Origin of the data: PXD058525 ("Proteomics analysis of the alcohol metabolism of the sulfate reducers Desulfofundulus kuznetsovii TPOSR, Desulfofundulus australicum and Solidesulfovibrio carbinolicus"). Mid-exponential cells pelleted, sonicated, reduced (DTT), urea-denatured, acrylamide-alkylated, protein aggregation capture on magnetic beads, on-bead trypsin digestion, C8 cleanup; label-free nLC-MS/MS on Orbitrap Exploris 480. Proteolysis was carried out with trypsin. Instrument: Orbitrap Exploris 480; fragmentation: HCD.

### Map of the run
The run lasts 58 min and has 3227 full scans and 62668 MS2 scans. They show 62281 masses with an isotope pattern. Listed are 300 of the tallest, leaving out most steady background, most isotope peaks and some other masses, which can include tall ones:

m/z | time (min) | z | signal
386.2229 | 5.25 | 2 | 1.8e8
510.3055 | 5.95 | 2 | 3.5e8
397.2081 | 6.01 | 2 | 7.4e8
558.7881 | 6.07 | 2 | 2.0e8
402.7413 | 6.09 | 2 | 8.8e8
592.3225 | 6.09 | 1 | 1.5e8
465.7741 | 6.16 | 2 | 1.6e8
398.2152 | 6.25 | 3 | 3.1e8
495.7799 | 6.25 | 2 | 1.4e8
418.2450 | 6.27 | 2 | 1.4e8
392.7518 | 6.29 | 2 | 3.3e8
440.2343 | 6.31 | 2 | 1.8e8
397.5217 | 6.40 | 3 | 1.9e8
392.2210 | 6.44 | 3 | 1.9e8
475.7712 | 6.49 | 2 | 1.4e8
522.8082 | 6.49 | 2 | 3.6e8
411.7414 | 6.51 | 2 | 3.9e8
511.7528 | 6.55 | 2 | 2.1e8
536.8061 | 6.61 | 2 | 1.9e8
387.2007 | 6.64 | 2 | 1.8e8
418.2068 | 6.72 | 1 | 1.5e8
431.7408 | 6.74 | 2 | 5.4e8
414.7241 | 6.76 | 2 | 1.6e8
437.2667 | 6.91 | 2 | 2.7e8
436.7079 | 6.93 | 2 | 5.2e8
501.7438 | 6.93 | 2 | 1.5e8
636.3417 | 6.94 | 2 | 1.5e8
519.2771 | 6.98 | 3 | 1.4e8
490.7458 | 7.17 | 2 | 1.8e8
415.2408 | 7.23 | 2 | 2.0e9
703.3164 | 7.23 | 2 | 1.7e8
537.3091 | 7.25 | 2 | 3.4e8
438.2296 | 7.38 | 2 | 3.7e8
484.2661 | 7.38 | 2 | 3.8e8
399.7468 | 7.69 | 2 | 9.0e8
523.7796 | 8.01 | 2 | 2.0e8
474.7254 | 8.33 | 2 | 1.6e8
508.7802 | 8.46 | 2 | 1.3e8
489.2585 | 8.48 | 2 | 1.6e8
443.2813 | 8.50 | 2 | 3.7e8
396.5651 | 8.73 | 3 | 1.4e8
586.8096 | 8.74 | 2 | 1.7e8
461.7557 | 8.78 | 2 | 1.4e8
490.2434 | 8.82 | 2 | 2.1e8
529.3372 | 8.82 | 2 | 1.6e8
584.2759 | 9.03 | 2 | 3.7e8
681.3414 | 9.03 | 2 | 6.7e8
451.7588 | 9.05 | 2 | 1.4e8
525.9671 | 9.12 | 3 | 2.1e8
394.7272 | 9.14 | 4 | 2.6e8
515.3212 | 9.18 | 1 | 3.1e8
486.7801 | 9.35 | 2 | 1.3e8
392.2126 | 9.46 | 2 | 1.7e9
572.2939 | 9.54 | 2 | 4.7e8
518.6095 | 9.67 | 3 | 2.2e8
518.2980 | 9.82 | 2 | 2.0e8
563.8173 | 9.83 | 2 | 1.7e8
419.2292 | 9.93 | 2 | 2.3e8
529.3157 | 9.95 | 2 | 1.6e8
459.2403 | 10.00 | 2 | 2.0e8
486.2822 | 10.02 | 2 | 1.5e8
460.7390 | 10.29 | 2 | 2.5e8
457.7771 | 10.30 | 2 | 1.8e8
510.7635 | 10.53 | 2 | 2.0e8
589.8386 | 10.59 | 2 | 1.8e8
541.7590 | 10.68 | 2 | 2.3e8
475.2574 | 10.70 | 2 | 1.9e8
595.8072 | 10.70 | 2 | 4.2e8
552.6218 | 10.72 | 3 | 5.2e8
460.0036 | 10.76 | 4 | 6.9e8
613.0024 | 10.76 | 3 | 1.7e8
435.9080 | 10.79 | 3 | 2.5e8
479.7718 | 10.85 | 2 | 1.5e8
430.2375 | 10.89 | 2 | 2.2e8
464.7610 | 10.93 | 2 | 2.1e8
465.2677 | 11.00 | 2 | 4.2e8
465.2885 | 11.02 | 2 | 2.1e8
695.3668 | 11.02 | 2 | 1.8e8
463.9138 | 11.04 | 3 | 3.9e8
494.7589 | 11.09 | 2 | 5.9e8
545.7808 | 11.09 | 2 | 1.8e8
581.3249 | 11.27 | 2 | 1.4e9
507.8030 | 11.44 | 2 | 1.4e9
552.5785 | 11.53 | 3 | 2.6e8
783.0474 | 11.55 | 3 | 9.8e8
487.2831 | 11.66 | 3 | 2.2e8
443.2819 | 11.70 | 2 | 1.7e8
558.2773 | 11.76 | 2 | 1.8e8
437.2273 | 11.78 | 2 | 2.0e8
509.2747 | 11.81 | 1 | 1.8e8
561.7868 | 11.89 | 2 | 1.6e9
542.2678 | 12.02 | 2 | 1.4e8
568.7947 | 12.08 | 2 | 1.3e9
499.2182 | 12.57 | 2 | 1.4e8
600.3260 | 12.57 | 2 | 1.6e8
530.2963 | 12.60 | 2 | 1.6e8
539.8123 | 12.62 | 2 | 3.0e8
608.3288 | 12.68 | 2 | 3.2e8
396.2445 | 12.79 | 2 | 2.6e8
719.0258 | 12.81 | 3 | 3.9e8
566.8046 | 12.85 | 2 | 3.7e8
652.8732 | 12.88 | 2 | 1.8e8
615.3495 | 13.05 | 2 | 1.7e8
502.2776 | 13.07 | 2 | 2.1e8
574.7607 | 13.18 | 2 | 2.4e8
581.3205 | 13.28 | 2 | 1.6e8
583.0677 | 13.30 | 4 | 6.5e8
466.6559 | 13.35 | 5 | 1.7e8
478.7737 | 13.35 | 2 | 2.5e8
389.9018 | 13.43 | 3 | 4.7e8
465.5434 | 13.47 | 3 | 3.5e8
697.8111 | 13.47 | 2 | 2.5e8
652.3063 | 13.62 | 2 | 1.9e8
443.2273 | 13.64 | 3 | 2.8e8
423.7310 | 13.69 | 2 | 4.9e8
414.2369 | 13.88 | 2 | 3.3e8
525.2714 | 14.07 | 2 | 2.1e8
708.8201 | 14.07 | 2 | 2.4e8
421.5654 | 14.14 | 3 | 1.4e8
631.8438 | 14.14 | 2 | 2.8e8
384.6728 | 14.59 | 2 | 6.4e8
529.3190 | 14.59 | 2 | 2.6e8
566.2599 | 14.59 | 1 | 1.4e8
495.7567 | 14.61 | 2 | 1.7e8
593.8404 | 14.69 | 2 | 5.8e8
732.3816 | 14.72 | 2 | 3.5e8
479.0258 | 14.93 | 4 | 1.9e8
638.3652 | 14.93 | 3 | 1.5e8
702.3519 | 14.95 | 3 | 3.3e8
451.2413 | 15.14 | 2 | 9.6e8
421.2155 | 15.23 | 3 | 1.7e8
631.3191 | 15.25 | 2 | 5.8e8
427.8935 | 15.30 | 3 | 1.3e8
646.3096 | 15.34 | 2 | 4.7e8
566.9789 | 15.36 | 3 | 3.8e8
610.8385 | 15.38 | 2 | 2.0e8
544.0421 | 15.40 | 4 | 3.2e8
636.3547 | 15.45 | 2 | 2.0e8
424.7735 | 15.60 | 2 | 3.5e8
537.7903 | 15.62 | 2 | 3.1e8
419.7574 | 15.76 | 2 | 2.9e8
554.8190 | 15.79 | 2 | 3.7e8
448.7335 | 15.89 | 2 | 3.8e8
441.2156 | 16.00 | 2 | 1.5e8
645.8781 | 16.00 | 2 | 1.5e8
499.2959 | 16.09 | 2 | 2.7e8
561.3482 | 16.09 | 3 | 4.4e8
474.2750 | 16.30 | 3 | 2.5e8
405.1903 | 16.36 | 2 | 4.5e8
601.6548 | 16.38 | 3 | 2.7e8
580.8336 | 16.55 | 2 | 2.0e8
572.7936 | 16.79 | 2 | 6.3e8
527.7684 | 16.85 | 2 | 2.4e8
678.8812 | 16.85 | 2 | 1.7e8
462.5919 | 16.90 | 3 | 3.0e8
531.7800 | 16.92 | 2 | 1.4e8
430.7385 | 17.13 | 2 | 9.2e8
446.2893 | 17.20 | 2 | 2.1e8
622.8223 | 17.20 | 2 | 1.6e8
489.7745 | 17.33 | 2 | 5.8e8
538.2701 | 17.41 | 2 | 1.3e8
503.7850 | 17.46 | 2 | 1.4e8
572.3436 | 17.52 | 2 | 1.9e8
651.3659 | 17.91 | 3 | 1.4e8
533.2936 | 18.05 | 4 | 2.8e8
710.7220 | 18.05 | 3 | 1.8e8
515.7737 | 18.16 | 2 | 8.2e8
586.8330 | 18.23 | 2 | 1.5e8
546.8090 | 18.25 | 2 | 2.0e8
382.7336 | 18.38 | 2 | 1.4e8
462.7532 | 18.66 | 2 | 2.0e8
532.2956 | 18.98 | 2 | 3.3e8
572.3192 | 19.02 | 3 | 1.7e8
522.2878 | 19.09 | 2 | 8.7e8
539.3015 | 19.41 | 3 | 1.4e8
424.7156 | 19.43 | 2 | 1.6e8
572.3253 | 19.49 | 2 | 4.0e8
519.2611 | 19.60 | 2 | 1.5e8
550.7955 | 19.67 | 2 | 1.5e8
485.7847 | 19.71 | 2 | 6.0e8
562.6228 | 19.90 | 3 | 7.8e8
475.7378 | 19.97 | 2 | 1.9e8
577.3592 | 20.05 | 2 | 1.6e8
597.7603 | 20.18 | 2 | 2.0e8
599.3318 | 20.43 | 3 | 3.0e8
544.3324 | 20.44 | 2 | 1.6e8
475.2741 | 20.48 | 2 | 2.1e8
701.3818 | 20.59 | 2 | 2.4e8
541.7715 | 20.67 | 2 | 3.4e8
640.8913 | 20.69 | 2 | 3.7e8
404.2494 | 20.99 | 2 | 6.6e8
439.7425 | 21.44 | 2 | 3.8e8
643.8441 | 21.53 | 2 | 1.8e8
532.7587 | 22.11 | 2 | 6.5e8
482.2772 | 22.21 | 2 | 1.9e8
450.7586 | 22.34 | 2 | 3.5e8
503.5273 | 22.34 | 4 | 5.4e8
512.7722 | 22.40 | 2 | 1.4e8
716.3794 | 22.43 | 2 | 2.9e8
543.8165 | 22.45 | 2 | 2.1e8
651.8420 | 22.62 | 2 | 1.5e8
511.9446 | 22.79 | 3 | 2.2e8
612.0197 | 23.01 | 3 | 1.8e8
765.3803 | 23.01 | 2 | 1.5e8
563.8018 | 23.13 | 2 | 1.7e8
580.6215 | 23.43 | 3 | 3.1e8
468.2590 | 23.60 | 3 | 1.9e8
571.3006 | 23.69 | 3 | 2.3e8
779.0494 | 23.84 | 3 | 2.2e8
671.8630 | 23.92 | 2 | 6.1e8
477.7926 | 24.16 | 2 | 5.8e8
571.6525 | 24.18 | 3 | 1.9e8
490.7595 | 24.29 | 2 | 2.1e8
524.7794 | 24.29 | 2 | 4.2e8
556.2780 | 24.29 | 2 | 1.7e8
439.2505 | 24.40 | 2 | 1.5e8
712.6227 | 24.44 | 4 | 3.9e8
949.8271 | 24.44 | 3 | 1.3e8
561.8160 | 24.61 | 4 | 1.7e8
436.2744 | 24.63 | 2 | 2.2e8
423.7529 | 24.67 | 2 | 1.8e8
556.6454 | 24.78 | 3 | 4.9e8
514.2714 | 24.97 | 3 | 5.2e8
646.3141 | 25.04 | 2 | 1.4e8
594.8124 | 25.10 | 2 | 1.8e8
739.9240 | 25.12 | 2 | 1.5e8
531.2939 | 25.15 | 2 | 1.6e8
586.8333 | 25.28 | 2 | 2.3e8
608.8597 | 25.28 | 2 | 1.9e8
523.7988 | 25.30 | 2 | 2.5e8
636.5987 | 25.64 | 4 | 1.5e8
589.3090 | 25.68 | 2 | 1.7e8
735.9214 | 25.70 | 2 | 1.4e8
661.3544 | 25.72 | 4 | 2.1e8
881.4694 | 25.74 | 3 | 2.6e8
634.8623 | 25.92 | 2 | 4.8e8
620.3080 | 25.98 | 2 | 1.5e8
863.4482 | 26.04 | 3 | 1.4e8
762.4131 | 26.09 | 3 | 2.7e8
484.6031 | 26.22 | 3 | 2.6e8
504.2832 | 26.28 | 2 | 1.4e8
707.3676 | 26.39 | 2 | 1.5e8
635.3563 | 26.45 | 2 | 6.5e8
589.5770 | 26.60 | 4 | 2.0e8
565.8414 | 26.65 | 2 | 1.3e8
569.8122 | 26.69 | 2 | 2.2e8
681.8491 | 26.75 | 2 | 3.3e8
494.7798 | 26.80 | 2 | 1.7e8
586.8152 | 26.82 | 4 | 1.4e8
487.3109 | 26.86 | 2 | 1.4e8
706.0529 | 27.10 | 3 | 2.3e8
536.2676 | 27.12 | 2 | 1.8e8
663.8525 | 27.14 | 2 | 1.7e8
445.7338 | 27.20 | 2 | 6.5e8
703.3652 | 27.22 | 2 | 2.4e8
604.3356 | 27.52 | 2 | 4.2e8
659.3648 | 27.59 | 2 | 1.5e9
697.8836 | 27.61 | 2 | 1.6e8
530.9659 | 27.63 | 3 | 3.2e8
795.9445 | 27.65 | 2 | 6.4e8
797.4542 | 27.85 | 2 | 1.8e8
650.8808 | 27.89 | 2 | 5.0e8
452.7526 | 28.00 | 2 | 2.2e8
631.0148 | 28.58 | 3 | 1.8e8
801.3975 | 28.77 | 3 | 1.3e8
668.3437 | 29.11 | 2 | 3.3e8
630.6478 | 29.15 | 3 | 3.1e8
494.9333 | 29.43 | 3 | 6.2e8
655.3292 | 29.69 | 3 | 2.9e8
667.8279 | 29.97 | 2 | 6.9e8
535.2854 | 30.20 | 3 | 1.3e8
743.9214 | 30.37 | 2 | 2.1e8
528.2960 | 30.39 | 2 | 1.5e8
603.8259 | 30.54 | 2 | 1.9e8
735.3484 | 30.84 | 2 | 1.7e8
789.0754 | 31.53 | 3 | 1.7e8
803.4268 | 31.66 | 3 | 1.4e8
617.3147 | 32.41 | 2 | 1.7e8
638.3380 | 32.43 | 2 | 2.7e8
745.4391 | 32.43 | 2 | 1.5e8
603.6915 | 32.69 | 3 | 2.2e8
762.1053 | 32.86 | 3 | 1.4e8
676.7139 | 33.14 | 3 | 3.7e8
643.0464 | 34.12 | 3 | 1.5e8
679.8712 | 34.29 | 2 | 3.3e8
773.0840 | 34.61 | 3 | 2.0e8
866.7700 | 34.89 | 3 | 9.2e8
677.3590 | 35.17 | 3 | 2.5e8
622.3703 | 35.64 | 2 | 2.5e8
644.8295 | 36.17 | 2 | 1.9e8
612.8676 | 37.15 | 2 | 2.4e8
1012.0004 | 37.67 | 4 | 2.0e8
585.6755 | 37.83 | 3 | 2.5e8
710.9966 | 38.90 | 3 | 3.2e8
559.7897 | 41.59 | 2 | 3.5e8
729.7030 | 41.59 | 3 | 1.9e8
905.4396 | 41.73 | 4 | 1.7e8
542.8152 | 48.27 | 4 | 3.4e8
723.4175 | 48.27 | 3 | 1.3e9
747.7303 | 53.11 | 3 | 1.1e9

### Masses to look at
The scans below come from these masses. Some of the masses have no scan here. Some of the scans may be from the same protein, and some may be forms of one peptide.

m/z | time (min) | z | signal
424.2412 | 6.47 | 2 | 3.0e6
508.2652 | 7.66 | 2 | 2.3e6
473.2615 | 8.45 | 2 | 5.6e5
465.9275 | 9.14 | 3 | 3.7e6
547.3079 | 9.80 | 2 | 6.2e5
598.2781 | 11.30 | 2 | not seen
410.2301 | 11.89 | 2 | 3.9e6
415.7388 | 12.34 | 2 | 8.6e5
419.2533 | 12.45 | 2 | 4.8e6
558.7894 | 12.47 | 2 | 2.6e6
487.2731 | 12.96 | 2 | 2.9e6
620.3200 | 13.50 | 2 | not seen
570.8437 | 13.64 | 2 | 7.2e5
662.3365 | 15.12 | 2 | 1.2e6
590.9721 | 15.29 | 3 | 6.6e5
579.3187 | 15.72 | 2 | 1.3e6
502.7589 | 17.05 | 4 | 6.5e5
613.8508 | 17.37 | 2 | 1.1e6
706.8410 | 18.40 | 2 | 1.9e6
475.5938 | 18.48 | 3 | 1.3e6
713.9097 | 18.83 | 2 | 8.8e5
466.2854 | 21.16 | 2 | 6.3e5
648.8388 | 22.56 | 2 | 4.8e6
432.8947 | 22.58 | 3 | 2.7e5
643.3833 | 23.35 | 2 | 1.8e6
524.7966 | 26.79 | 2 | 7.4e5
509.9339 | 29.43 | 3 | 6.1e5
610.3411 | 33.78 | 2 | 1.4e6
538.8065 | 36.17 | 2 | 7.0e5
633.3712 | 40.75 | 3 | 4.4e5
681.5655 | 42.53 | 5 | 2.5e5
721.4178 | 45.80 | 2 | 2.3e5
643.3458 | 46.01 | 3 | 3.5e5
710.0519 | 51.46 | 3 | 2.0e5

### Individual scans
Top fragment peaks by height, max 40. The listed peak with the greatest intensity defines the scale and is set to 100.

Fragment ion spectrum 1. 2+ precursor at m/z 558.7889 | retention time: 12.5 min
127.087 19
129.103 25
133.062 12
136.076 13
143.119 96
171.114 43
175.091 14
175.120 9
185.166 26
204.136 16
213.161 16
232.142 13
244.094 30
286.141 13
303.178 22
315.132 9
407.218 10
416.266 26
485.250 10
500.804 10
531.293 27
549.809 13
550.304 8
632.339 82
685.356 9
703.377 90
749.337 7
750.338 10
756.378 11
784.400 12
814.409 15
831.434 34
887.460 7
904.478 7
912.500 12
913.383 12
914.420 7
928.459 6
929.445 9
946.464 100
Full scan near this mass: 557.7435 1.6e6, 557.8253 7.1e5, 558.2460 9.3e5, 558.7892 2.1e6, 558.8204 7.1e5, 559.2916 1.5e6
Fragment ions:
* 175.12 = y1 +R
* 232.14 = y2 +G
* 303.18 = y3 +A
* 416.27 = y4 +L
* 531.29 = y5 +D
* 632.34 = y6 +T
* 703.38 = y7 +A
* 831.43 = y8 +Q
* 946.46 = y9 +D
* 171.11 = b2 +AV
* 286.14 = b3 +D
* 407.22 = y8-18^2
* 928.46 = y9-18
* 929.45 = y9-17
* 143.12 = a2
* 244.09 = int DQ
* 315.13 = int DQA
Putative peptide: AVDQATDLAGR, 99%

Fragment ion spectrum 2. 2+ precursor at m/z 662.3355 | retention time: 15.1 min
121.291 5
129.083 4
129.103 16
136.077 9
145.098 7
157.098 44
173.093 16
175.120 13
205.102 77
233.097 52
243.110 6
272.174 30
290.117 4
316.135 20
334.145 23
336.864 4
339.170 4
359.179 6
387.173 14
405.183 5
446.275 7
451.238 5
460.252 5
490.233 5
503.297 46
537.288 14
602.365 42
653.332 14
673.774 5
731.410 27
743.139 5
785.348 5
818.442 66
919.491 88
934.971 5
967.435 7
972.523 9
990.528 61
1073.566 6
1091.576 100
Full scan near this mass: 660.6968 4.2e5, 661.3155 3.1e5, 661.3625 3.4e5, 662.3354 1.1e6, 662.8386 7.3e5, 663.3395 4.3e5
Fragment ions:
* 175.12 = y1 +R
* 446.28 = y4 +TAV
* 503.30 = y5 +G
* 602.37 = y6 +V
* 731.41 = y7 +E
* 818.44 = y8 +S
* 919.49 = y9 +T
* 460.25 = y9^2
* 990.53 = y10 +A
* 1091.58 = y11 +T
* 233.10 = b2 +TM
* 334.15 = b3 +T
* 405.18 = b4 +A
* 972.52 = y10-18
* 1073.57 = y11-18
* 537.29 = y11-18^2
* 316.14 = b3-18
* 387.17 = b4-18
* 205.10 = a2
* 653.33 = precursor-18^2
* 129.10 = int VG-28
* 145.10 = int TA-28
* 157.10 = int VG
* 173.09 = int TA
Putative peptide: TMTATSEVGTAVR, 99%

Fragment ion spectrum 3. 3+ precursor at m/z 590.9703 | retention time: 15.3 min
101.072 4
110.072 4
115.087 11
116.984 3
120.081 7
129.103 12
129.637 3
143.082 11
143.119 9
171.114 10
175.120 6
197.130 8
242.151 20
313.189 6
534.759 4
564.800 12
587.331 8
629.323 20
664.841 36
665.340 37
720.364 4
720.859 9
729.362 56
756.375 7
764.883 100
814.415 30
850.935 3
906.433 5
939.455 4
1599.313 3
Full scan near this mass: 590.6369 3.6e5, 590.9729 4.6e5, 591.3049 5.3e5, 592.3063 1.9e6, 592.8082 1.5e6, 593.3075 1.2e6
Fragment ions:
* 175.12 = y1 +R
* 587.33 = y6
* 564.80 = y11^2
* 629.32 = y12^2 +E
* 664.84 = y13^2 +A
* 729.36 = y14^2 +E
* 764.88 = y15^2 +A
* 814.42 = y16^2 +V
* 143.08 = b2 +AA
* 242.15 = b3 +V
* 313.19 = b4 +A
* 756.38 = y8-17
* 720.36 = y14-18^2
* 115.09 = a2
* 143.12 = int AV-28
* 171.11 = int AV
* 101.07 = imm. Q
* 665.34 = y13^2+i
* 720.86 = y14-18^2+i
Putative peptide: AAVAEAEQARADAAAAQR with an M+1 precursor, 90%

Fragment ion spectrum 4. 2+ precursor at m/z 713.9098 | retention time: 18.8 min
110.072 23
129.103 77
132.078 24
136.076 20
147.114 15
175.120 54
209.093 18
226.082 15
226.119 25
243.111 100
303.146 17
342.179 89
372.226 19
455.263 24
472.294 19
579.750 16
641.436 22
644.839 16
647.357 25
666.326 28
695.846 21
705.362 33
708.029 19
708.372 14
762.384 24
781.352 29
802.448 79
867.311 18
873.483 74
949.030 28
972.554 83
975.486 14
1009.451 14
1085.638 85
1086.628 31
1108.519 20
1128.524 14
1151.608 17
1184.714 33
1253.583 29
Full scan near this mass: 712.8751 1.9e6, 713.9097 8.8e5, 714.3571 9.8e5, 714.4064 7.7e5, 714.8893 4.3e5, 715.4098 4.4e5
Fragment ions:
* 175.12 = y1 +R
* 802.45 = y8
* 873.48 = y9 +A
* 972.55 = y10 +V
* 1085.64 = y11 +I
* 1184.71 = y12 +V
* 243.11 = b2 +NQ
* 342.18 = b3 +V
* 455.26 = b4 +I
* 226.08 = b2-17
Putative peptide: NQVIVAPTTAAVSR, 90%
Probably co-isolated: YRVLDDNVYDR, charge 2, m/z 714.35; its peaks: b5 647.36, y5 666.33, b6 762.38, y6 781.35, b10 1253.58

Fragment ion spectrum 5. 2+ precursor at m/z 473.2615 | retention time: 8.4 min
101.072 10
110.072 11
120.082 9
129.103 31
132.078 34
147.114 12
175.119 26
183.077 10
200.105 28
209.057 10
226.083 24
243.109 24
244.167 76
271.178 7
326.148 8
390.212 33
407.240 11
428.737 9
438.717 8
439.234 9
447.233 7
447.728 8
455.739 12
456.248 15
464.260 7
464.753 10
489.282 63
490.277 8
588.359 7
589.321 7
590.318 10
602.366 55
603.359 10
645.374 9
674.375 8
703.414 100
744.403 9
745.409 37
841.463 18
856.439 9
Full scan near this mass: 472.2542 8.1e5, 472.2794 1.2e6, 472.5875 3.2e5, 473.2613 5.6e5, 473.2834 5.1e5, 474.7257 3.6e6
Fragment ions:
* 175.12 = y1 +R
* 390.21 = y3 +SQ
* 489.28 = y4 +V
* 602.37 = y5 +L
* 703.41 = y6 +T
* 243.11 = b2 +NQ
* 407.24 = y7-18^2
* 226.08 = b2-17
* 326.15 = b3-18
* 439.23 = b4-18
* 464.26 = precursor-18^2
* 464.75 = precursor-17^2
* 101.07 = imm. Q
Putative peptide: NQTLVSQR, 99%

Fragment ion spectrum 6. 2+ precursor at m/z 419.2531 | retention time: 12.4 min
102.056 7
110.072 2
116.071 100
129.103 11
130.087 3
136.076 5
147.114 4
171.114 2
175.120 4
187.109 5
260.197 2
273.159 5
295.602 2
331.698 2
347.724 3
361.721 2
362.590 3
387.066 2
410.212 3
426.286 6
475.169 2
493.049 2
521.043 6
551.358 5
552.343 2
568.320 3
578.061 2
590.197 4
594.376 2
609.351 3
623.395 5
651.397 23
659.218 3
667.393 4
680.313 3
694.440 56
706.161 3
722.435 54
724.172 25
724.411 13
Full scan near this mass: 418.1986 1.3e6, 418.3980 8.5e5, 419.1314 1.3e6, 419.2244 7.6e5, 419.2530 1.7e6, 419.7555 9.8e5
Fragment ions:
* 116.07 = y1 +P
* 187.11 = y2 +A
* 568.32 = y6
* 667.39 = y7 +V
* 724.41 = y8 +G
* 171.11 = b2 +LG
* 426.29 = b4 +VR
* 594.38 = b6 +PA
* 651.40 = b7 +G
* 722.44 = b8 +A
* 361.72 = b8^2
* 694.44 = a8
Putative peptide: LGVRPAGAP, 99%

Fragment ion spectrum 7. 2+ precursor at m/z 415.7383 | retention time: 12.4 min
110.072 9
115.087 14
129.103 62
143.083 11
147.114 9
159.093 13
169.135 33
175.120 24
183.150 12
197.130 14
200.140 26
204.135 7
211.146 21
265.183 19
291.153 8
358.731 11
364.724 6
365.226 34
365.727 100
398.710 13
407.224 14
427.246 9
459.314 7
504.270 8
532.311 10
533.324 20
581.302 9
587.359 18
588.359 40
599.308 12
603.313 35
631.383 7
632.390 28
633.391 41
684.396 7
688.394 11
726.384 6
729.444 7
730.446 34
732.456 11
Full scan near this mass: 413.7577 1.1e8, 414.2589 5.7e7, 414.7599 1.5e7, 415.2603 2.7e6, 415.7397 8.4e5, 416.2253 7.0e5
Fragment ions:
* 147.11 = y1 +K
* 504.27 = y4 +LDE
* 688.39 = y6 +AI
* 143.08 = b2 +AA
* 129.10 = y1-18
* 115.09 = a2
* 407.22 = precursor-17^2
Putative peptide: AAAILDEK, 30%

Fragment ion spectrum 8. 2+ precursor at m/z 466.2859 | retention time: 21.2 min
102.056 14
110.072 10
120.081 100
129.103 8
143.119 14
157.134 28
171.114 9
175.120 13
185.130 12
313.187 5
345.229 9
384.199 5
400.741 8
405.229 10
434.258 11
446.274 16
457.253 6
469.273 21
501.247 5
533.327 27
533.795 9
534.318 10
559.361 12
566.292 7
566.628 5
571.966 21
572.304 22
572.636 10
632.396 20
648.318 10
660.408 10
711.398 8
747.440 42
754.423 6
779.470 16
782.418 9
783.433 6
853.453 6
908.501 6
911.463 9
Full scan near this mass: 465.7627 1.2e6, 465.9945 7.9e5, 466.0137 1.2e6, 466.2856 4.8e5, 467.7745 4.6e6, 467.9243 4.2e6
Fragment ions:
* 175.12 = y1 +R
* 345.23 = y3 +LG
* 446.27 = y4 +T
* 559.36 = y5 +I
* 660.41 = y6 +T
* 747.44 = y7 +S
* 185.13 = b2 +AL
* 157.13 = a2
Putative peptide: ALSTITLGR, 99%
Probably co-isolated: VAAIRPGESAEFVVMRK, charge 4, m/z 465.76; its peaks: b2 171.11, y3 434.26, y4 533.33, y5 632.40, y6 779.47

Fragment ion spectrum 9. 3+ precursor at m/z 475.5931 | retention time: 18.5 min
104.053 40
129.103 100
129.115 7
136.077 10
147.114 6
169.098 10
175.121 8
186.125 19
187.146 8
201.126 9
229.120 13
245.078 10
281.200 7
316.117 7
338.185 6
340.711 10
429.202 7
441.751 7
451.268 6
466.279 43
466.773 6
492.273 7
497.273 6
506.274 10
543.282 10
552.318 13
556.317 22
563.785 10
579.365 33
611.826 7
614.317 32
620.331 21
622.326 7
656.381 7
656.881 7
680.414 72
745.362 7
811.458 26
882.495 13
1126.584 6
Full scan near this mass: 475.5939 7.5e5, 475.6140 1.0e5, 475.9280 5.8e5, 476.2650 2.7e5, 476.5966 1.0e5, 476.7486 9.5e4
Fragment ions:
* 147.11 = y1 +K
* 466.28 = y3 +YR
* 579.37 = y4 +L
* 680.41 = y5 +T
* 340.71 = y5^2
* 811.46 = y6 +M
* 882.50 = y7 +A
* 441.75 = y7^2
* 506.27 = y8^2 +E
* 563.79 = y9^2 +D
* 620.33 = y10^2 +L
* 186.13 = b2 +GK
* 543.28 = b5 +LDE
* 614.32 = b6 +A
* 745.36 = b7 +M
* 129.10 = y1-18
* 169.10 = b2-17
* 281.20 = b3-18
* 201.13 = int LD-28
* 229.12 = int LD
* 245.08 = int DE
* 316.12 = int DEA
* 429.20 = int LDEA
* 104.05 = imm. M
* 129.12 = imm. R
* 136.08 = imm. Y
Putative peptide: GKLDEAMTLYRK, 99%

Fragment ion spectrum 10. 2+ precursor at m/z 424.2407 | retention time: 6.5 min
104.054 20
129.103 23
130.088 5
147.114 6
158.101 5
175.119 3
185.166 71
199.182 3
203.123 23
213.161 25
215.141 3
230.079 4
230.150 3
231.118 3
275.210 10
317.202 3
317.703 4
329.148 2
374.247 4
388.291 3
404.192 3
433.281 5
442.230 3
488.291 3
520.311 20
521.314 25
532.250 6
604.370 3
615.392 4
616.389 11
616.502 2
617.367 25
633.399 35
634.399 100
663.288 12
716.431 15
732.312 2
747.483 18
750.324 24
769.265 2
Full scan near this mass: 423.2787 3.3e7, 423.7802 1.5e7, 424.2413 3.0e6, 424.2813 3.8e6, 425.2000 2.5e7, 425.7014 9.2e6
Fragment ions:
* 147.11 = y1 +K
* 275.21 = y2 +K
* 388.29 = y3 +L
* 617.37 = y5 +DN
* 716.43 = y6 +V
* 231.12 = b2 +MV
* 129.10 = y1-18
* 130.09 = y1-17
* 203.12 = a2
* 329.15 = int VDN
* 442.23 = int VDNL
* 104.05 = imm. M
Putative peptide: MVDNLKK, 99%

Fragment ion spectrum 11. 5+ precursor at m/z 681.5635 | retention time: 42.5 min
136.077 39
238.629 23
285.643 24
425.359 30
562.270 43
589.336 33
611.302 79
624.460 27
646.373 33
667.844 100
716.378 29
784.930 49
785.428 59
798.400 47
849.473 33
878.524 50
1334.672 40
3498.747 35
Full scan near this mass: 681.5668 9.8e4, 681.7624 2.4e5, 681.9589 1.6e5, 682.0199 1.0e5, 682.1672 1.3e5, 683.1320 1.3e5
Fragment ions:
* 878.52 = y7
* 589.34 = y10^2 +ALD
* 784.93 = y13^2 +DYL
* 611.30 = b11^2
* 1334.67 = b12 +L
* 667.84 = b12^2
* 716.38 = b13^2 +P
* 136.08 = imm. Y
* 785.43 = y13^2+i
Putative peptide: LAHADDRLDDVLPYLQDYLALDPLKHEVR, 60%

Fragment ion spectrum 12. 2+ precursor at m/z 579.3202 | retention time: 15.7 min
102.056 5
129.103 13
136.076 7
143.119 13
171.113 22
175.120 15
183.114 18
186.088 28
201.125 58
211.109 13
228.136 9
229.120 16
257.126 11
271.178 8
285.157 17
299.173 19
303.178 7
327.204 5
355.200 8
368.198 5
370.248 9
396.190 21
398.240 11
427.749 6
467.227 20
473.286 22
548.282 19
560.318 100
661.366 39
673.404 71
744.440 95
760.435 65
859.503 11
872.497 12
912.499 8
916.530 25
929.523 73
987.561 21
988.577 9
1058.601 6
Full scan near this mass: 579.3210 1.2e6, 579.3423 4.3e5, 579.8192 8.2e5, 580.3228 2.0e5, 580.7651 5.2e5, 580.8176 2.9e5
Fragment ions:
* 175.12 = y1 +R
* 303.18 = y2 +Q
* 473.29 = y4 +GI
* 560.32 = y5 +S
* 673.40 = y6 +I
* 744.44 = y7 +A
* 872.50 = y8 +Q
* 929.52 = y9 +G
* 229.12 = b2 +EV
* 427.75 = y8-18^2
* 912.50 = y9-17
* 211.11 = b2-18
* 396.19 = b4-18
* 467.23 = b5-18
* 102.06 = a1
* 201.13 = a2
* 186.09 = int GQ
* 257.13 = int GQA
* 285.16 = int VGQ
Putative peptide: EVGQAISGIQR, 99%
Probably co-isolated: VAAGVVITNASR, charge 2, m/z 579.34; its peaks: b2 171.11, b4 299.17, b5 398.24, y5 548.28, y6 661.37, y7 760.44, y8 859.50, y9 916.53, y10 987.56, y11 1058.60

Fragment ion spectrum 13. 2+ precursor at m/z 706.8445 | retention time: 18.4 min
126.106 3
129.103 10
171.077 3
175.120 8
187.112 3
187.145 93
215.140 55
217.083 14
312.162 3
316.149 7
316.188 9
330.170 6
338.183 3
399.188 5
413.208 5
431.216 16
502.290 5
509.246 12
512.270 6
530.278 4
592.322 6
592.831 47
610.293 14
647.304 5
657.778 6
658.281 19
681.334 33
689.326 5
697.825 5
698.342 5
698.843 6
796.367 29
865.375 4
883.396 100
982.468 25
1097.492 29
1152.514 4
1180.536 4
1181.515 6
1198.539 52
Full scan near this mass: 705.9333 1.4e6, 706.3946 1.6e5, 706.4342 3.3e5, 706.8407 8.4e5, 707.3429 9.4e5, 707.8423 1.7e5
Fragment ions:
* 175.12 = y1 +R
* 338.18 = y2 +Y
* 509.25 = y4 +GN
* 610.29 = y5 +T
* 681.33 = y6 +A
* 796.37 = y7 +D
* 883.40 = y8 +S
* 982.47 = y9 +V
* 1097.49 = y10 +D
* 1198.54 = y11 +T
* 215.14 = b2 +TL
* 316.19 = b3 +T
* 431.22 = b4 +D
* 530.28 = b5 +V
* 865.38 = y8-18
* 1180.54 = y11-18
* 1181.52 = y11-17
* 647.30 = y12-18^2
* 413.21 = b4-18
* 512.27 = b5-18
* 187.15 = a2
* 502.29 = a5
* 697.83 = precursor-18^2
* 217.08 = int TD
* 330.17 = int LTD
Putative peptide: TLTDVSDATGNYR, 99%

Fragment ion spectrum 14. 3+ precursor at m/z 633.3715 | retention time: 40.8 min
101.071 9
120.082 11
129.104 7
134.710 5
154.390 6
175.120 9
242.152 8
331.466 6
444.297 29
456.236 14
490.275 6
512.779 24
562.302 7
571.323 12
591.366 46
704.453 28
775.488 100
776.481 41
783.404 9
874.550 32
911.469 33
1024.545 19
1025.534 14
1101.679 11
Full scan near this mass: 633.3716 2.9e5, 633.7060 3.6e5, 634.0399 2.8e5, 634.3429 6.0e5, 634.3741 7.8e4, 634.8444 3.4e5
Fragment ions:
* 175.12 = y1 +R
* 444.30 = y4 +GLV
* 591.37 = y5 +F
* 704.45 = y6 +L
* 775.49 = y7 +A
* 874.55 = y8 +V
* 1101.68 = y10 +NL
* 242.15 = b3 +GAL
* 571.32 = b6 +SKN
* 911.47 = b9 +PEN
* 456.24 = b9^2
* 1024.55 = b10 +L
* 512.78 = b10^2
* 101.07 = a2
* 120.08 = imm. F
Putative peptide: GALSKNPENLVALFGLVR, 99%

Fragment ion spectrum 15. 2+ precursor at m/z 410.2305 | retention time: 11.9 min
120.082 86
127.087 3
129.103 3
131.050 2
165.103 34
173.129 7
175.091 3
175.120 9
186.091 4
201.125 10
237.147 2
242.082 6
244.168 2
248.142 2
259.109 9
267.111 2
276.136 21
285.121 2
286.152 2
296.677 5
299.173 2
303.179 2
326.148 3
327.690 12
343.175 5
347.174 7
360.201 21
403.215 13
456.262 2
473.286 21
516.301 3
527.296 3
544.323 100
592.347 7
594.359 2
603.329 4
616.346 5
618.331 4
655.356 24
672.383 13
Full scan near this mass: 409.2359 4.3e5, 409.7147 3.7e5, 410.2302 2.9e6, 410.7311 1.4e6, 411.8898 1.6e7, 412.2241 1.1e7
Fragment ions:
* 175.12 = y1 +R
* 303.18 = y2 +Q
* 360.20 = y3 +G
* 473.29 = y4 +I
* 237.15 = y4^2
* 544.32 = y5 +A
* 672.38 = y6 +Q
* 276.14 = b2 +FQ
* 347.17 = b3 +A
* 286.15 = y2-17
* 343.18 = y3-17
* 456.26 = y4-17
* 527.30 = y5-17
* 655.36 = y6-17
* 259.11 = b2-17
* 248.14 = a2
* 186.09 = int GQ
* 299.17 = int IGQ
* 120.08 = imm. F
Putative peptide: FQAIGQR, 99%

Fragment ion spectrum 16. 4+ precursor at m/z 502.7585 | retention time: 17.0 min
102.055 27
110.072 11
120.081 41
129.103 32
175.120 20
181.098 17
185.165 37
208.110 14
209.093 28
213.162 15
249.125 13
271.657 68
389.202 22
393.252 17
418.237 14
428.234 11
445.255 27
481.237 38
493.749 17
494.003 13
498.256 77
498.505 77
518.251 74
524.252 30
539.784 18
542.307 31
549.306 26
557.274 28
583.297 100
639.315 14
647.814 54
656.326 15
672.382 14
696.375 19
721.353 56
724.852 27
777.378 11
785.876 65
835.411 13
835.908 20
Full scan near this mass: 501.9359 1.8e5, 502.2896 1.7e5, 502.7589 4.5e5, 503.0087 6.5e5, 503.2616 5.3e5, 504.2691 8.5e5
Fragment ions:
* 175.12 = y1 +R
* 445.26 = y4 +NGV
* 542.31 = y5 +P
* 271.66 = y5^2
* 418.24 = y7^2 +RH
* 539.78 = y9^2 +QD
* 583.30 = y10^2 +S
* 389.20 = y10^3
* 647.81 = y11^2 +E
* 721.35 = y12^2 +F
* 481.24 = y12^3
* 785.88 = y13^2 +E
* 524.25 = y13^3
* 835.41 = y14^2 +V
* 557.27 = y14^3
* 208.11 = b2-18
* 209.09 = b2-17
* 549.31 = b5-18
* 696.38 = b6-18
* 656.33 = b11-18^2
* 724.85 = b12-18^2
* 498.26 = precursor-18^4
* 498.51 = precursor-17^4
* 185.17 = int LV-28
* 213.16 = int LV
* 102.06 = imm. E
* 110.07 = imm. H
* 120.08 = imm. F
* 835.91 = y14^2+i
Putative peptide: QPLVEFESQDRHPNGVR, 99%

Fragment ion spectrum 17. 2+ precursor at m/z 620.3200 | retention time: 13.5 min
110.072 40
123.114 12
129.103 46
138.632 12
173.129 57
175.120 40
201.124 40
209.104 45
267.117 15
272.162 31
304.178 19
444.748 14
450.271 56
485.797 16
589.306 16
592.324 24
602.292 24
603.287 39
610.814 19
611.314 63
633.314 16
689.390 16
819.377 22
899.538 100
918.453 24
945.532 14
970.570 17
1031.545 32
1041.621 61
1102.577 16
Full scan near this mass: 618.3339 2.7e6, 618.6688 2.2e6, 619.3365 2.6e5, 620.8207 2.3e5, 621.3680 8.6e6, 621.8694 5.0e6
Fragment ions:
* 175.12 = y1 +R
* 633.31 = y6
* 819.38 = y8 +AD
* 918.45 = y9 +V
* 1031.55 = y10 +L
* 1102.58 = y11 +A
* 209.10 = b2 +HA
* 304.18 = b3-18
* 589.31 = b6-18
* 611.31 = precursor-18^2
* 110.07 = imm. H
Putative peptide: HALVADMAAQGR, 99%

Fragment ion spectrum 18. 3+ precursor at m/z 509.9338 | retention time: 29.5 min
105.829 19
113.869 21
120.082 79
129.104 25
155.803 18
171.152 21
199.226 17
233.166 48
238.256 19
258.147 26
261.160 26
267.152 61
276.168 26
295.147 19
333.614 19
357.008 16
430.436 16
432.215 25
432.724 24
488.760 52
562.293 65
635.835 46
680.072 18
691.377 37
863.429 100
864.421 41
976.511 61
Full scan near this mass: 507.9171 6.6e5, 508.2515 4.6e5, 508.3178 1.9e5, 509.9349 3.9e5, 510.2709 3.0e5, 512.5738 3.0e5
Fragment ions:
* 276.17 = y2 +TR
* 267.15 = y4^2 +KE
* 691.38 = y6 +AS
* 863.43 = y8 +GD
* 432.22 = y8^2
* 976.51 = y9 +L
* 488.76 = y9^2
* 635.84 = y11^2 +FF
* 258.15 = b3 +SGL
* 562.29 = b11^2
* 233.17 = int LF-28
* 261.16 = int LF
* 295.15 = int FF
* 120.08 = imm. F
Putative peptide: SGLFFLGDASKETR, 99%

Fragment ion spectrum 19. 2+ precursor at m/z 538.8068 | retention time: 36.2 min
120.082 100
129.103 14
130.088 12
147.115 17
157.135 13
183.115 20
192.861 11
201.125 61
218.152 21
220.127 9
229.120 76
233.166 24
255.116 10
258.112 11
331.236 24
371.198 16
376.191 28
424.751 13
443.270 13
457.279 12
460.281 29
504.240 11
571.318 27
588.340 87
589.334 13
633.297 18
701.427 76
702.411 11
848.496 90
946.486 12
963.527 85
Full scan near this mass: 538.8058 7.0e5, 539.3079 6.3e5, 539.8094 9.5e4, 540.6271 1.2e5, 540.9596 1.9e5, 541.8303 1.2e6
Fragment ions:
* 147.12 = y1 +K
* 218.15 = y2 +A
* 331.24 = y3 +L
* 460.28 = y4 +E
* 588.34 = y5 +Q
* 701.43 = y6 +L
* 848.50 = y7 +F
* 424.75 = y7^2
* 963.53 = y8 +D
* 229.12 = b2 +LD
* 376.19 = b3 +F
* 129.10 = y1-18
* 130.09 = y1-17
* 571.32 = y5-17
* 201.13 = a2
* 258.11 = int QE
* 371.20 = int LQE
* 120.08 = imm. F
Putative peptide: LDFLQELAK, 99%

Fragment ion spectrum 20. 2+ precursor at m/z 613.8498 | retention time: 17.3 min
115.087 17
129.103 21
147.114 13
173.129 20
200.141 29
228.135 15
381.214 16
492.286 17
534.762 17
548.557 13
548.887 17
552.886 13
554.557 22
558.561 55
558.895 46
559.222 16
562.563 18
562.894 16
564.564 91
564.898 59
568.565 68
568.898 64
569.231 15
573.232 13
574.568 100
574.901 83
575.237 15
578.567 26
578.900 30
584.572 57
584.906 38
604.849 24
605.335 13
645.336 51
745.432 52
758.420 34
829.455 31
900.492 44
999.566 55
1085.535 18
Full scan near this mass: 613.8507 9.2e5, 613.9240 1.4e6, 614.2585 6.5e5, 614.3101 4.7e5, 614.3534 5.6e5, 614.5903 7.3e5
Fragment ions:
* 645.34 = y6
* 758.42 = y7 +I
* 829.46 = y8 +A
* 900.49 = y9 +A
* 999.57 = y10 +V
* 228.14 = b2 +QV
* 381.21 = b4-17
* 200.14 = a2
* 604.85 = precursor-18^2
* 605.34 = precursor-17^2
Putative peptide: QVVAAIGGVQER, 90%

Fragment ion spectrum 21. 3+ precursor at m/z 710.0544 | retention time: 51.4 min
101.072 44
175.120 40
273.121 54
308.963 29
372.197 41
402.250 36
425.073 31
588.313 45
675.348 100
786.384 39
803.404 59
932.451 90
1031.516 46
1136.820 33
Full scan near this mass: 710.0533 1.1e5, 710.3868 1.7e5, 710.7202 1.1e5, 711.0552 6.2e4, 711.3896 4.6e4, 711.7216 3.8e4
Fragment ions:
* 175.12 = y1 +R
* 402.25 = y3 +QV
* 588.31 = y5 +AD
* 675.35 = y6 +S
* 803.40 = y7 +Q
* 932.45 = y8 +E
* 1031.52 = y9 +V
* 273.12 = b3 +SGQ
* 786.38 = y7-17
* 101.07 = imm. Q
Putative peptide: SGQVLGEIVTIVEQSADQVR, 90%

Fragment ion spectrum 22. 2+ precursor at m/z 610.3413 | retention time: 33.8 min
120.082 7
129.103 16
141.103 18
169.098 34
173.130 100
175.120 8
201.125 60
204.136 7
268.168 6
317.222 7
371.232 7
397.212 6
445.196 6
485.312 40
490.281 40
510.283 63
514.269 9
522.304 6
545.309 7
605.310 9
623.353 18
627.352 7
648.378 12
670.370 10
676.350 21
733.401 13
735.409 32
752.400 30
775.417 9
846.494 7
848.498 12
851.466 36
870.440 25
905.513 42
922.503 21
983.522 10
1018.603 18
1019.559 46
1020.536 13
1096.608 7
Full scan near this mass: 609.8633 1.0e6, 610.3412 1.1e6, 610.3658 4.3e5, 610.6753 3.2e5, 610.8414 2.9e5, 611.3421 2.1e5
Fragment ions:
* 175.12 = y1 +R
* 522.30 = y4 +FLS
* 623.35 = y5 +T
* 752.40 = y6 +E
* 851.47 = y7 +V
* 922.50 = y8 +A
* 1019.56 = y9 +P
* 510.28 = y9^2
* 201.13 = b2 +SL
* 173.13 = a2
* 141.10 = int PA-28
* 169.10 = int PA
* 268.17 = int PAV
* 397.21 = int PAVE
* 120.08 = imm. F
Putative peptide: SLPAVETFLSR, 99%
Probably co-isolated: SLLGLSYPALGK, charge 2, m/z 609.86; its peaks: y2 204.14, y3 317.22, b4 371.23, y5 485.31, y6 648.38, y7 735.41, y8 848.50, y9 905.51, y10 1018.60

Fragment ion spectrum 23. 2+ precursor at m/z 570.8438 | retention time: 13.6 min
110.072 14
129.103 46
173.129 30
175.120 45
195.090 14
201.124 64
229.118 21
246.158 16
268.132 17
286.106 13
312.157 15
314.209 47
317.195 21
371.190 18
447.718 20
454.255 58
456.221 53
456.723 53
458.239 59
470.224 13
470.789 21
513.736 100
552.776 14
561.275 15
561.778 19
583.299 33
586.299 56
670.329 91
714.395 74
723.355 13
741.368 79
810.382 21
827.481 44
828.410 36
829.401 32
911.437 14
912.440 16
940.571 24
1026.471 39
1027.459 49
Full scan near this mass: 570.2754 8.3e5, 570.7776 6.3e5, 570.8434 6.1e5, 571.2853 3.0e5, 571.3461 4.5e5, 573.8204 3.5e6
Fragment ions:
* 175.12 = y1 +R
* 458.24 = y4 +PAD
* 586.30 = y5 +Q
* 714.40 = y6 +K
* 827.48 = y7 +L
* 940.57 = y8 +L
* 470.79 = y8^2
* 201.12 = b2 +SL
* 314.21 = b3 +L
* 173.13 = a2
Putative peptide: SLLLKQPADR, 99%

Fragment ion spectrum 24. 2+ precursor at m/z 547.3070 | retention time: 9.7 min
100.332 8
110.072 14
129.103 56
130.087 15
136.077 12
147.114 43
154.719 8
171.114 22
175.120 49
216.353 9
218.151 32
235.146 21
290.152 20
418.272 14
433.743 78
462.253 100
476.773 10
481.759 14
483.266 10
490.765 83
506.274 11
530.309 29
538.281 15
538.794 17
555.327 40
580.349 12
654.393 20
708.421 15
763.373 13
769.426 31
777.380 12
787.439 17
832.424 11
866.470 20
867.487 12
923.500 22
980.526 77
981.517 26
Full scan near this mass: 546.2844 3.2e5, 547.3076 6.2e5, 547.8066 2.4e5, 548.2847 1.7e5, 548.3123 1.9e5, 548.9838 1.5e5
Fragment ions:
* 147.11 = y1 +K
* 218.15 = y2 +A
* 418.27 = y4 +TV
* 555.33 = y5 +H
* 654.39 = y6 +V
* 769.43 = y7 +D
* 866.47 = y8 +P
* 433.74 = y8^2
* 923.50 = y9 +G
* 462.25 = y9^2
* 980.53 = y10 +G
* 490.77 = y10^2
* 171.11 = b2 +LG
* 129.10 = y1-18
* 130.09 = y1-17
* 481.76 = y10-18^2
* 538.79 = precursor-17^2
* 110.07 = imm. H
Putative peptide: LGGPDVHTVAK, 99%

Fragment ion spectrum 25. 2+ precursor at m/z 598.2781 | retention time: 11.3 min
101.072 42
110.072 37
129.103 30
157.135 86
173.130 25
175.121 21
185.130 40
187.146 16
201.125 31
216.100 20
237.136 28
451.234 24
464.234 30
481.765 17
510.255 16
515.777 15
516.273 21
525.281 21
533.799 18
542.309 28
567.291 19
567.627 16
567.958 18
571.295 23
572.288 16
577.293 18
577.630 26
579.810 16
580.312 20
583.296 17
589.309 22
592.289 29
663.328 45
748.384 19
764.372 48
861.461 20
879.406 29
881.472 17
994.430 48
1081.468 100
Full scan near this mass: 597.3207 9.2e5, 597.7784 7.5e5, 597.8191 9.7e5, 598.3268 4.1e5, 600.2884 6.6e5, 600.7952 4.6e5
Fragment ions:
* 175.12 = y1 +R
* 464.23 = y4 +SMA
* 592.29 = y5 +Q
* 663.33 = y6 +A
* 764.37 = y7 +T
* 879.41 = y8 +D
* 994.43 = y9 +D
* 1081.47 = y10 +S
* 201.13 = b2 +IS
* 173.13 = a2
* 101.07 = imm. Q
Putative peptide: ISDDTAQSMAR with an M+1 precursor, 99%

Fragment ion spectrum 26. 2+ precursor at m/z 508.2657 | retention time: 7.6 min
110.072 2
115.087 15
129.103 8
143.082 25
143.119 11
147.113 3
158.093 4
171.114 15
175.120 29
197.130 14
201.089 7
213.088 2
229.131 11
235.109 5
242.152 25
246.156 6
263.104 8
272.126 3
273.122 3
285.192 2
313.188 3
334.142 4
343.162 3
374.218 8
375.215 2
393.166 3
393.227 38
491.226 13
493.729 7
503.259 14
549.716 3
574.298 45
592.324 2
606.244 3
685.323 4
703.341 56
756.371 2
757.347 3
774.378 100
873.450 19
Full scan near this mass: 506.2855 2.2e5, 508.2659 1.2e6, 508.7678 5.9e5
Fragment ions:
* 175.12 = y1 +R
* 246.16 = y2 +A
* 374.22 = y3 +Q
* 503.26 = y4 +E
* 574.30 = y5 +A
* 703.34 = y6 +E
* 774.38 = y7 +A
* 873.45 = y8 +V
* 143.08 = b2 +AA
* 242.15 = b3 +V
* 313.19 = b4 +A
* 158.09 = y1-17
* 229.13 = y2-17
* 756.37 = y7-18
* 757.35 = y7-17
* 115.09 = a2
* 285.19 = a4
* 143.12 = int AV-28
* 171.11 = int AV
* 201.09 = int AE
* 272.13 = int AEA
Putative peptide: AAVAEAEQAR, 99%

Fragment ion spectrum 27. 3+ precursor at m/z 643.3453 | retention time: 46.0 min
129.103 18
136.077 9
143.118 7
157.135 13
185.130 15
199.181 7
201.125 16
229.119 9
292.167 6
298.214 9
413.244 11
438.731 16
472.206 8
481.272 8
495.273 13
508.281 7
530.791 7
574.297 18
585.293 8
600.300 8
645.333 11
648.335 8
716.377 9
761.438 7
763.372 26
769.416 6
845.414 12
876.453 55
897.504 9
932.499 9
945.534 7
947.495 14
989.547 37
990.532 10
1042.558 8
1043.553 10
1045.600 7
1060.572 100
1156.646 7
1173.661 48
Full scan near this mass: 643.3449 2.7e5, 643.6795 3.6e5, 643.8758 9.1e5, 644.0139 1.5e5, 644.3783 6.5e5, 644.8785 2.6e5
Fragment ions:
* 574.30 = y5
* 645.33 = y6 +A
* 716.38 = y7 +A
* 845.41 = y8 +E
* 1043.55 = y10 +VV
Putative peptide: SGAALGEIVSVVEAAGDQVR, 90%

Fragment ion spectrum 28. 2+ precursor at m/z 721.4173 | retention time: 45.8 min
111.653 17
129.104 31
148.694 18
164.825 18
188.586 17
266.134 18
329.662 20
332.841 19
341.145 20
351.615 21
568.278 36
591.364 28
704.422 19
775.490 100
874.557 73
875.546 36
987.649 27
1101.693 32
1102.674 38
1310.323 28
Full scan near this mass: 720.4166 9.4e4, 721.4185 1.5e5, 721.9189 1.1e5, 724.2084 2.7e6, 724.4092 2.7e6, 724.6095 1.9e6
Against scan 14, this peptide measures about 456.27 Da lighter. Recurring here: scan 14's y5, y7, y8 and y10. Shifted by that mass: that scan's b10 to 568.28 (b5 here).
Fragment ions:
* 591.36 = y5
* 775.49 = y7 +AL
* 874.56 = y8 +V
* 987.65 = y9 +L
* 1101.69 = y10 +N
* 341.15 = b3 +NPE
* 568.28 = b5 +NL
Putative peptide: NPENLVALFGLVR, 90%

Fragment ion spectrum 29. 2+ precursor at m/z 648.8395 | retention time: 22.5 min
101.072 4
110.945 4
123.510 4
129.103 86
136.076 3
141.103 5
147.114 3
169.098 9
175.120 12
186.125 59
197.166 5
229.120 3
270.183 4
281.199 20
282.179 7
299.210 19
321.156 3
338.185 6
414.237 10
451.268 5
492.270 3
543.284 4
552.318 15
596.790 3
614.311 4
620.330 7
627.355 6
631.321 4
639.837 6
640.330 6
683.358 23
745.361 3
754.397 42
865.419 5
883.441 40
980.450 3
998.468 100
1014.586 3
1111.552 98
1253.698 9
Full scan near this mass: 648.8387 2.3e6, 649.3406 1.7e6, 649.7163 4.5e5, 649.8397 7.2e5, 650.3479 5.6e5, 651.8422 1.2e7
Compared with scan 9, this peptide measures about 128.09 Da lighter. Recurring here: that scan's b2, b5 and b7. Shifted by that mass: scan 9's y3 to 338.19 (y2 here), y4 to 451.27 (y3 here), y5 to 552.32 (y4 here), y6 to 683.36 (y5 here), y7 to 754.40 (y6 here).
Fragment ions:
* 175.12 = y1 +R
* 338.19 = y2 +Y
* 451.27 = y3 +L
* 552.32 = y4 +T
* 683.36 = y5 +M
* 754.40 = y6 +A
* 883.44 = y7 +E
* 998.47 = y8 +D
* 1111.55 = y9 +L
* 620.33 = y10^2 +K
* 186.13 = b2 +GK
* 299.21 = b3 +L
* 414.24 = b4 +D
* 543.28 = b5 +E
* 745.36 = b7 +AM
* 321.16 = y2-17
* 980.45 = y8-18
* 169.10 = b2-17
* 281.20 = b3-18
* 639.84 = precursor-18^2
* 640.33 = precursor-17^2
* 229.12 = int LD
* 136.08 = imm. Y
Putative peptide: GKLDEAMTLYR, 99%

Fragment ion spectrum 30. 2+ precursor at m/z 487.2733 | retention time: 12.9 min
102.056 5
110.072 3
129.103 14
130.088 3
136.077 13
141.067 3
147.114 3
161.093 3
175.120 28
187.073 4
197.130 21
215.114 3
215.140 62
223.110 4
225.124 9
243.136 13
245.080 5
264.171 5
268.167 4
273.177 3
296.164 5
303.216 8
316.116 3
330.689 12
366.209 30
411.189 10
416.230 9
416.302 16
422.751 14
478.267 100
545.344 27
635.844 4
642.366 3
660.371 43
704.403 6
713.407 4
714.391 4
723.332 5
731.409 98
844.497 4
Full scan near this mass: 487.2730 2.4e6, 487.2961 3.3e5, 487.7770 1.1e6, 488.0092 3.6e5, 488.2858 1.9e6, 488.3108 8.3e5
Fragment ions:
* 175.12 = y1 +R
* 303.22 = y2 +K
* 416.30 = y3 +L
* 545.34 = y4 +E
* 273.18 = y4^2
* 660.37 = y5 +D
* 330.69 = y5^2
* 731.41 = y6 +A
* 366.21 = y6^2
* 844.50 = y7 +L
* 422.75 = y7^2
* 243.14 = b2 +EL
* 264.17 = y4-18^2
* 642.37 = y5-18
* 714.39 = y6-17
* 225.12 = b2-18
* 296.16 = b3-18
* 411.19 = b4-18
* 102.06 = a1
* 215.14 = a2
* 478.27 = precursor-18^2
* 187.07 = int AD
* 245.08 = int DE
* 316.12 = int ADE
Putative peptide: ELADELKR, 99%

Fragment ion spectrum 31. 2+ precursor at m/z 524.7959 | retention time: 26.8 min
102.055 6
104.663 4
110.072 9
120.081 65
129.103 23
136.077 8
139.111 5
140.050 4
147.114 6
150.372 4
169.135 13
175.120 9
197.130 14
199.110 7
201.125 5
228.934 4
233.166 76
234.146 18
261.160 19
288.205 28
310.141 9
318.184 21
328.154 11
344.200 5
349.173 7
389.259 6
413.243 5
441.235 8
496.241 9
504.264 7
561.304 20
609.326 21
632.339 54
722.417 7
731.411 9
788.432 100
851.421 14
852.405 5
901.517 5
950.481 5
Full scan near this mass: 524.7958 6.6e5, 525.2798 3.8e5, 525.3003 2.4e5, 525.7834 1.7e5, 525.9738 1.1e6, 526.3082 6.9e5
Fragment ions:
* 175.12 = y1 +R
* 288.21 = y2 +L
* 561.30 = y5 +GTD
* 632.34 = y6 +A
* 731.41 = y7 +V
* 788.43 = y8 +G
* 901.52 = y9 +L
* 261.16 = b2 +FL
* 318.18 = b3 +G
* 233.17 = a2
* 120.08 = imm. F
Putative peptide: FLGVAGTDLR, 99%

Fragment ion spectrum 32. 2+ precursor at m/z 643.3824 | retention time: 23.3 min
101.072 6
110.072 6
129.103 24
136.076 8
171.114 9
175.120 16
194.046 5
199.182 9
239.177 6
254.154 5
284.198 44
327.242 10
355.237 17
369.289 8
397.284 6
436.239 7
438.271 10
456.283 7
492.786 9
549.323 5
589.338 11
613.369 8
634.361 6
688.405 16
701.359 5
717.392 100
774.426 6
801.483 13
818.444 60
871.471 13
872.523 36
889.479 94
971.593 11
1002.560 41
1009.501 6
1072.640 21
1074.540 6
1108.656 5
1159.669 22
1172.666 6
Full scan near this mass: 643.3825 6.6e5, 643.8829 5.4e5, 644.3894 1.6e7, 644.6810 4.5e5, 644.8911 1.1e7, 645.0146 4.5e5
Fragment ions:
* 175.12 = y1 +R
* 717.39 = y7
* 818.44 = y8 +T
* 889.48 = y9 +A
* 1002.56 = y10 +I
* 1172.67 = y12 +GI
* 171.11 = b2 +IG
* 284.20 = b3 +I
* 397.28 = b4 +I
* 871.47 = y9-18
* 436.24 = y9-18^2
* 492.79 = y10-18^2
* 549.32 = y11-18^2
* 369.29 = a4
* 355.24 = int GIIA
Putative peptide: IGIIATPSTVASR, 99%

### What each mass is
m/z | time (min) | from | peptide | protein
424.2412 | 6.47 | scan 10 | MVDNLKK | Methyl-accepting chemotaxis protein (A0A4P6HNQ7)
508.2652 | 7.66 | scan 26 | AAVAEAEQAR | Methyl-accepting chemotaxis protein (A0A4P6HNQ7)
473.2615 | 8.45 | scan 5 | NQTLVSQR | Methyl-accepting chemotaxis protein (A0A4P6HNQ7)
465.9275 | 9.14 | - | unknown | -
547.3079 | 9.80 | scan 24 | LGGPDVHTVAK | murI
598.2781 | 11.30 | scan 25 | ISDDTAQSMAR with an M+1 precursor | Methyl-accepting chemotaxis protein (A0A4P6HNQ7)
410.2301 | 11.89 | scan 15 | FQAIGQR | murI
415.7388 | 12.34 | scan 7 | AAAILDEK (only a guess) | murI, if the peptide is right
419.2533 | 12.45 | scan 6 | LGVRPAGAP | Arylesterase (A0A4V0YRE6)
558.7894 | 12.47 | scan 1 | AVDQATDLAGR | Methyl-accepting chemotaxis protein (A0A4P6HNQ7)
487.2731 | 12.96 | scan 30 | ELADELKR | Uncharacterized protein (A0A4P6I5D8)
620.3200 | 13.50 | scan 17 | HALVADMAAQGR | Methyl-accepting chemotaxis protein (A0A4P6HNQ7)
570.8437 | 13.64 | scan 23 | SLLLKQPADR | Methyl-accepting chemotaxis protein (A0A4P6HJ36)
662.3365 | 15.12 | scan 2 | TMTATSEVGTAVR | Methyl-accepting chemotaxis protein (A0A4P6HNQ7)
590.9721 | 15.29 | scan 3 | AAVAEAEQARADAAAAQR with an M+1 precursor | Methyl-accepting chemotaxis protein (A0A4P6HNQ7)
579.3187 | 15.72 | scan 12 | EVGQAISGIQR | Methyl-accepting chemotaxis protein (A0A4P6HJ36)
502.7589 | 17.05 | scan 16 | QPLVEFESQDRHPNGVR | Methyl-accepting chemotaxis protein (A0A4P6HNQ7)
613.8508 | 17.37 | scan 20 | QVVAAIGGVQER | Methyl-accepting chemotaxis protein (A0A4P6HNQ7)
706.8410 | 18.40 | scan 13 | TLTDVSDATGNYR | Methyl-accepting chemotaxis protein (A0A4P6HNQ7)
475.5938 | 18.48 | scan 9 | GKLDEAMTLYRK | Uncharacterized protein (A0A4P6I5D8)
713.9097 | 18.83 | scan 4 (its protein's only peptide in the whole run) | NQVIVAPTTAAVSR | diguanylate cyclase (A0A4P6HPD5) (rests on one peptide)
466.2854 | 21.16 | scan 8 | ALSTITLGR | Methyl-accepting chemotaxis protein (A0A4P6HNQ7)
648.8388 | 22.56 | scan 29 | GKLDEAMTLYR | Uncharacterized protein (A0A4P6I5D8)
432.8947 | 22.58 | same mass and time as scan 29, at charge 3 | GKLDEAMTLYR | Uncharacterized protein (A0A4P6I5D8)
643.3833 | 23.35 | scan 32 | IGIIATPSTVASR | murI
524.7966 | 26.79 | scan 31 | FLGVAGTDLR | Methyl-accepting chemotaxis protein (A0A4P6HNQ7)
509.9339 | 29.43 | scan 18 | SGLFFLGDASKETR | Methyl-accepting chemotaxis protein (A0A4P6HJ36)
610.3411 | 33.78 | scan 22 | SLPAVETFLSR | Arylesterase (A0A4V0YRE6)
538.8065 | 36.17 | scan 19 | LDFLQELAK | Methyl-accepting chemotaxis protein (A0A4P6HNQ7)
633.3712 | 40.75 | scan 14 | GALSKNPENLVALFGLVR | Uncharacterized protein (A0A4P6I5D8)
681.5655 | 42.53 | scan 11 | LAHADDRLDDVLPYLQDYLALDPLKHEVR (uncertain) | Uncharacterized protein (A0A4P6I5D8), if the peptide is right
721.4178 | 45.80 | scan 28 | NPENLVALFGLVR | Uncharacterized protein (A0A4P6I5D8)
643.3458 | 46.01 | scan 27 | SGAALGEIVSVVEAAGDQVR | Methyl-accepting chemotaxis protein (A0A4P6HJ36)
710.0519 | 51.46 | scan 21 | SGQVLGEIVTIVEQSADQVR | Methyl-accepting chemotaxis protein (A0A4P6HNQ7)

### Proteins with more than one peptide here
- Scans 1, 2, 3, 5, 8, 10, 13, 16, 17, 19, 20, 21, 25, 26 and 31: 15 peptides of Methyl-accepting chemotaxis protein (C3Y92_16285, A0A4P6HNQ7, Solidesulfovibrio carbinolicus). These scans cover residues 36-43, 171-187, 231-249, 304-325, 346-357, 426-432, 453-470, 556-567, 634-646, 665-695 and 721-731 of its 756 residues.
- Scans 6 and 22: 2 peptides of Arylesterase (C3Y92_15190, A0A4V0YRE6, Solidesulfovibrio carbinolicus). These scans cover residues 178-197 of its 197 residues.
- Scans 9, 14, 28, 29 and 30: 5 peptides of Uncharacterized protein (C3Y92_19355, A0A4P6I5D8, Solidesulfovibrio carbinolicus). These scans cover residues 55-66, 99-116 and 180-187 of its 190 residues. Scan 11 may belong here too.
- Scans 12, 18, 23 and 27: 4 peptides of Methyl-accepting chemotaxis protein (C3Y92_07590, A0A4P6HJ36, Solidesulfovibrio carbinolicus). These scans cover residues 218-227, 404-417, 652-662 and 688-707 of its 777 residues.
- Scans 15, 24 and 32: 3 peptides of Glutamate racemase (murI, A0A4P6HNF0, Solidesulfovibrio carbinolicus). These scans cover residues 114-126, 135-145 and 247-253 of its 270 residues. Scan 7 may belong here too.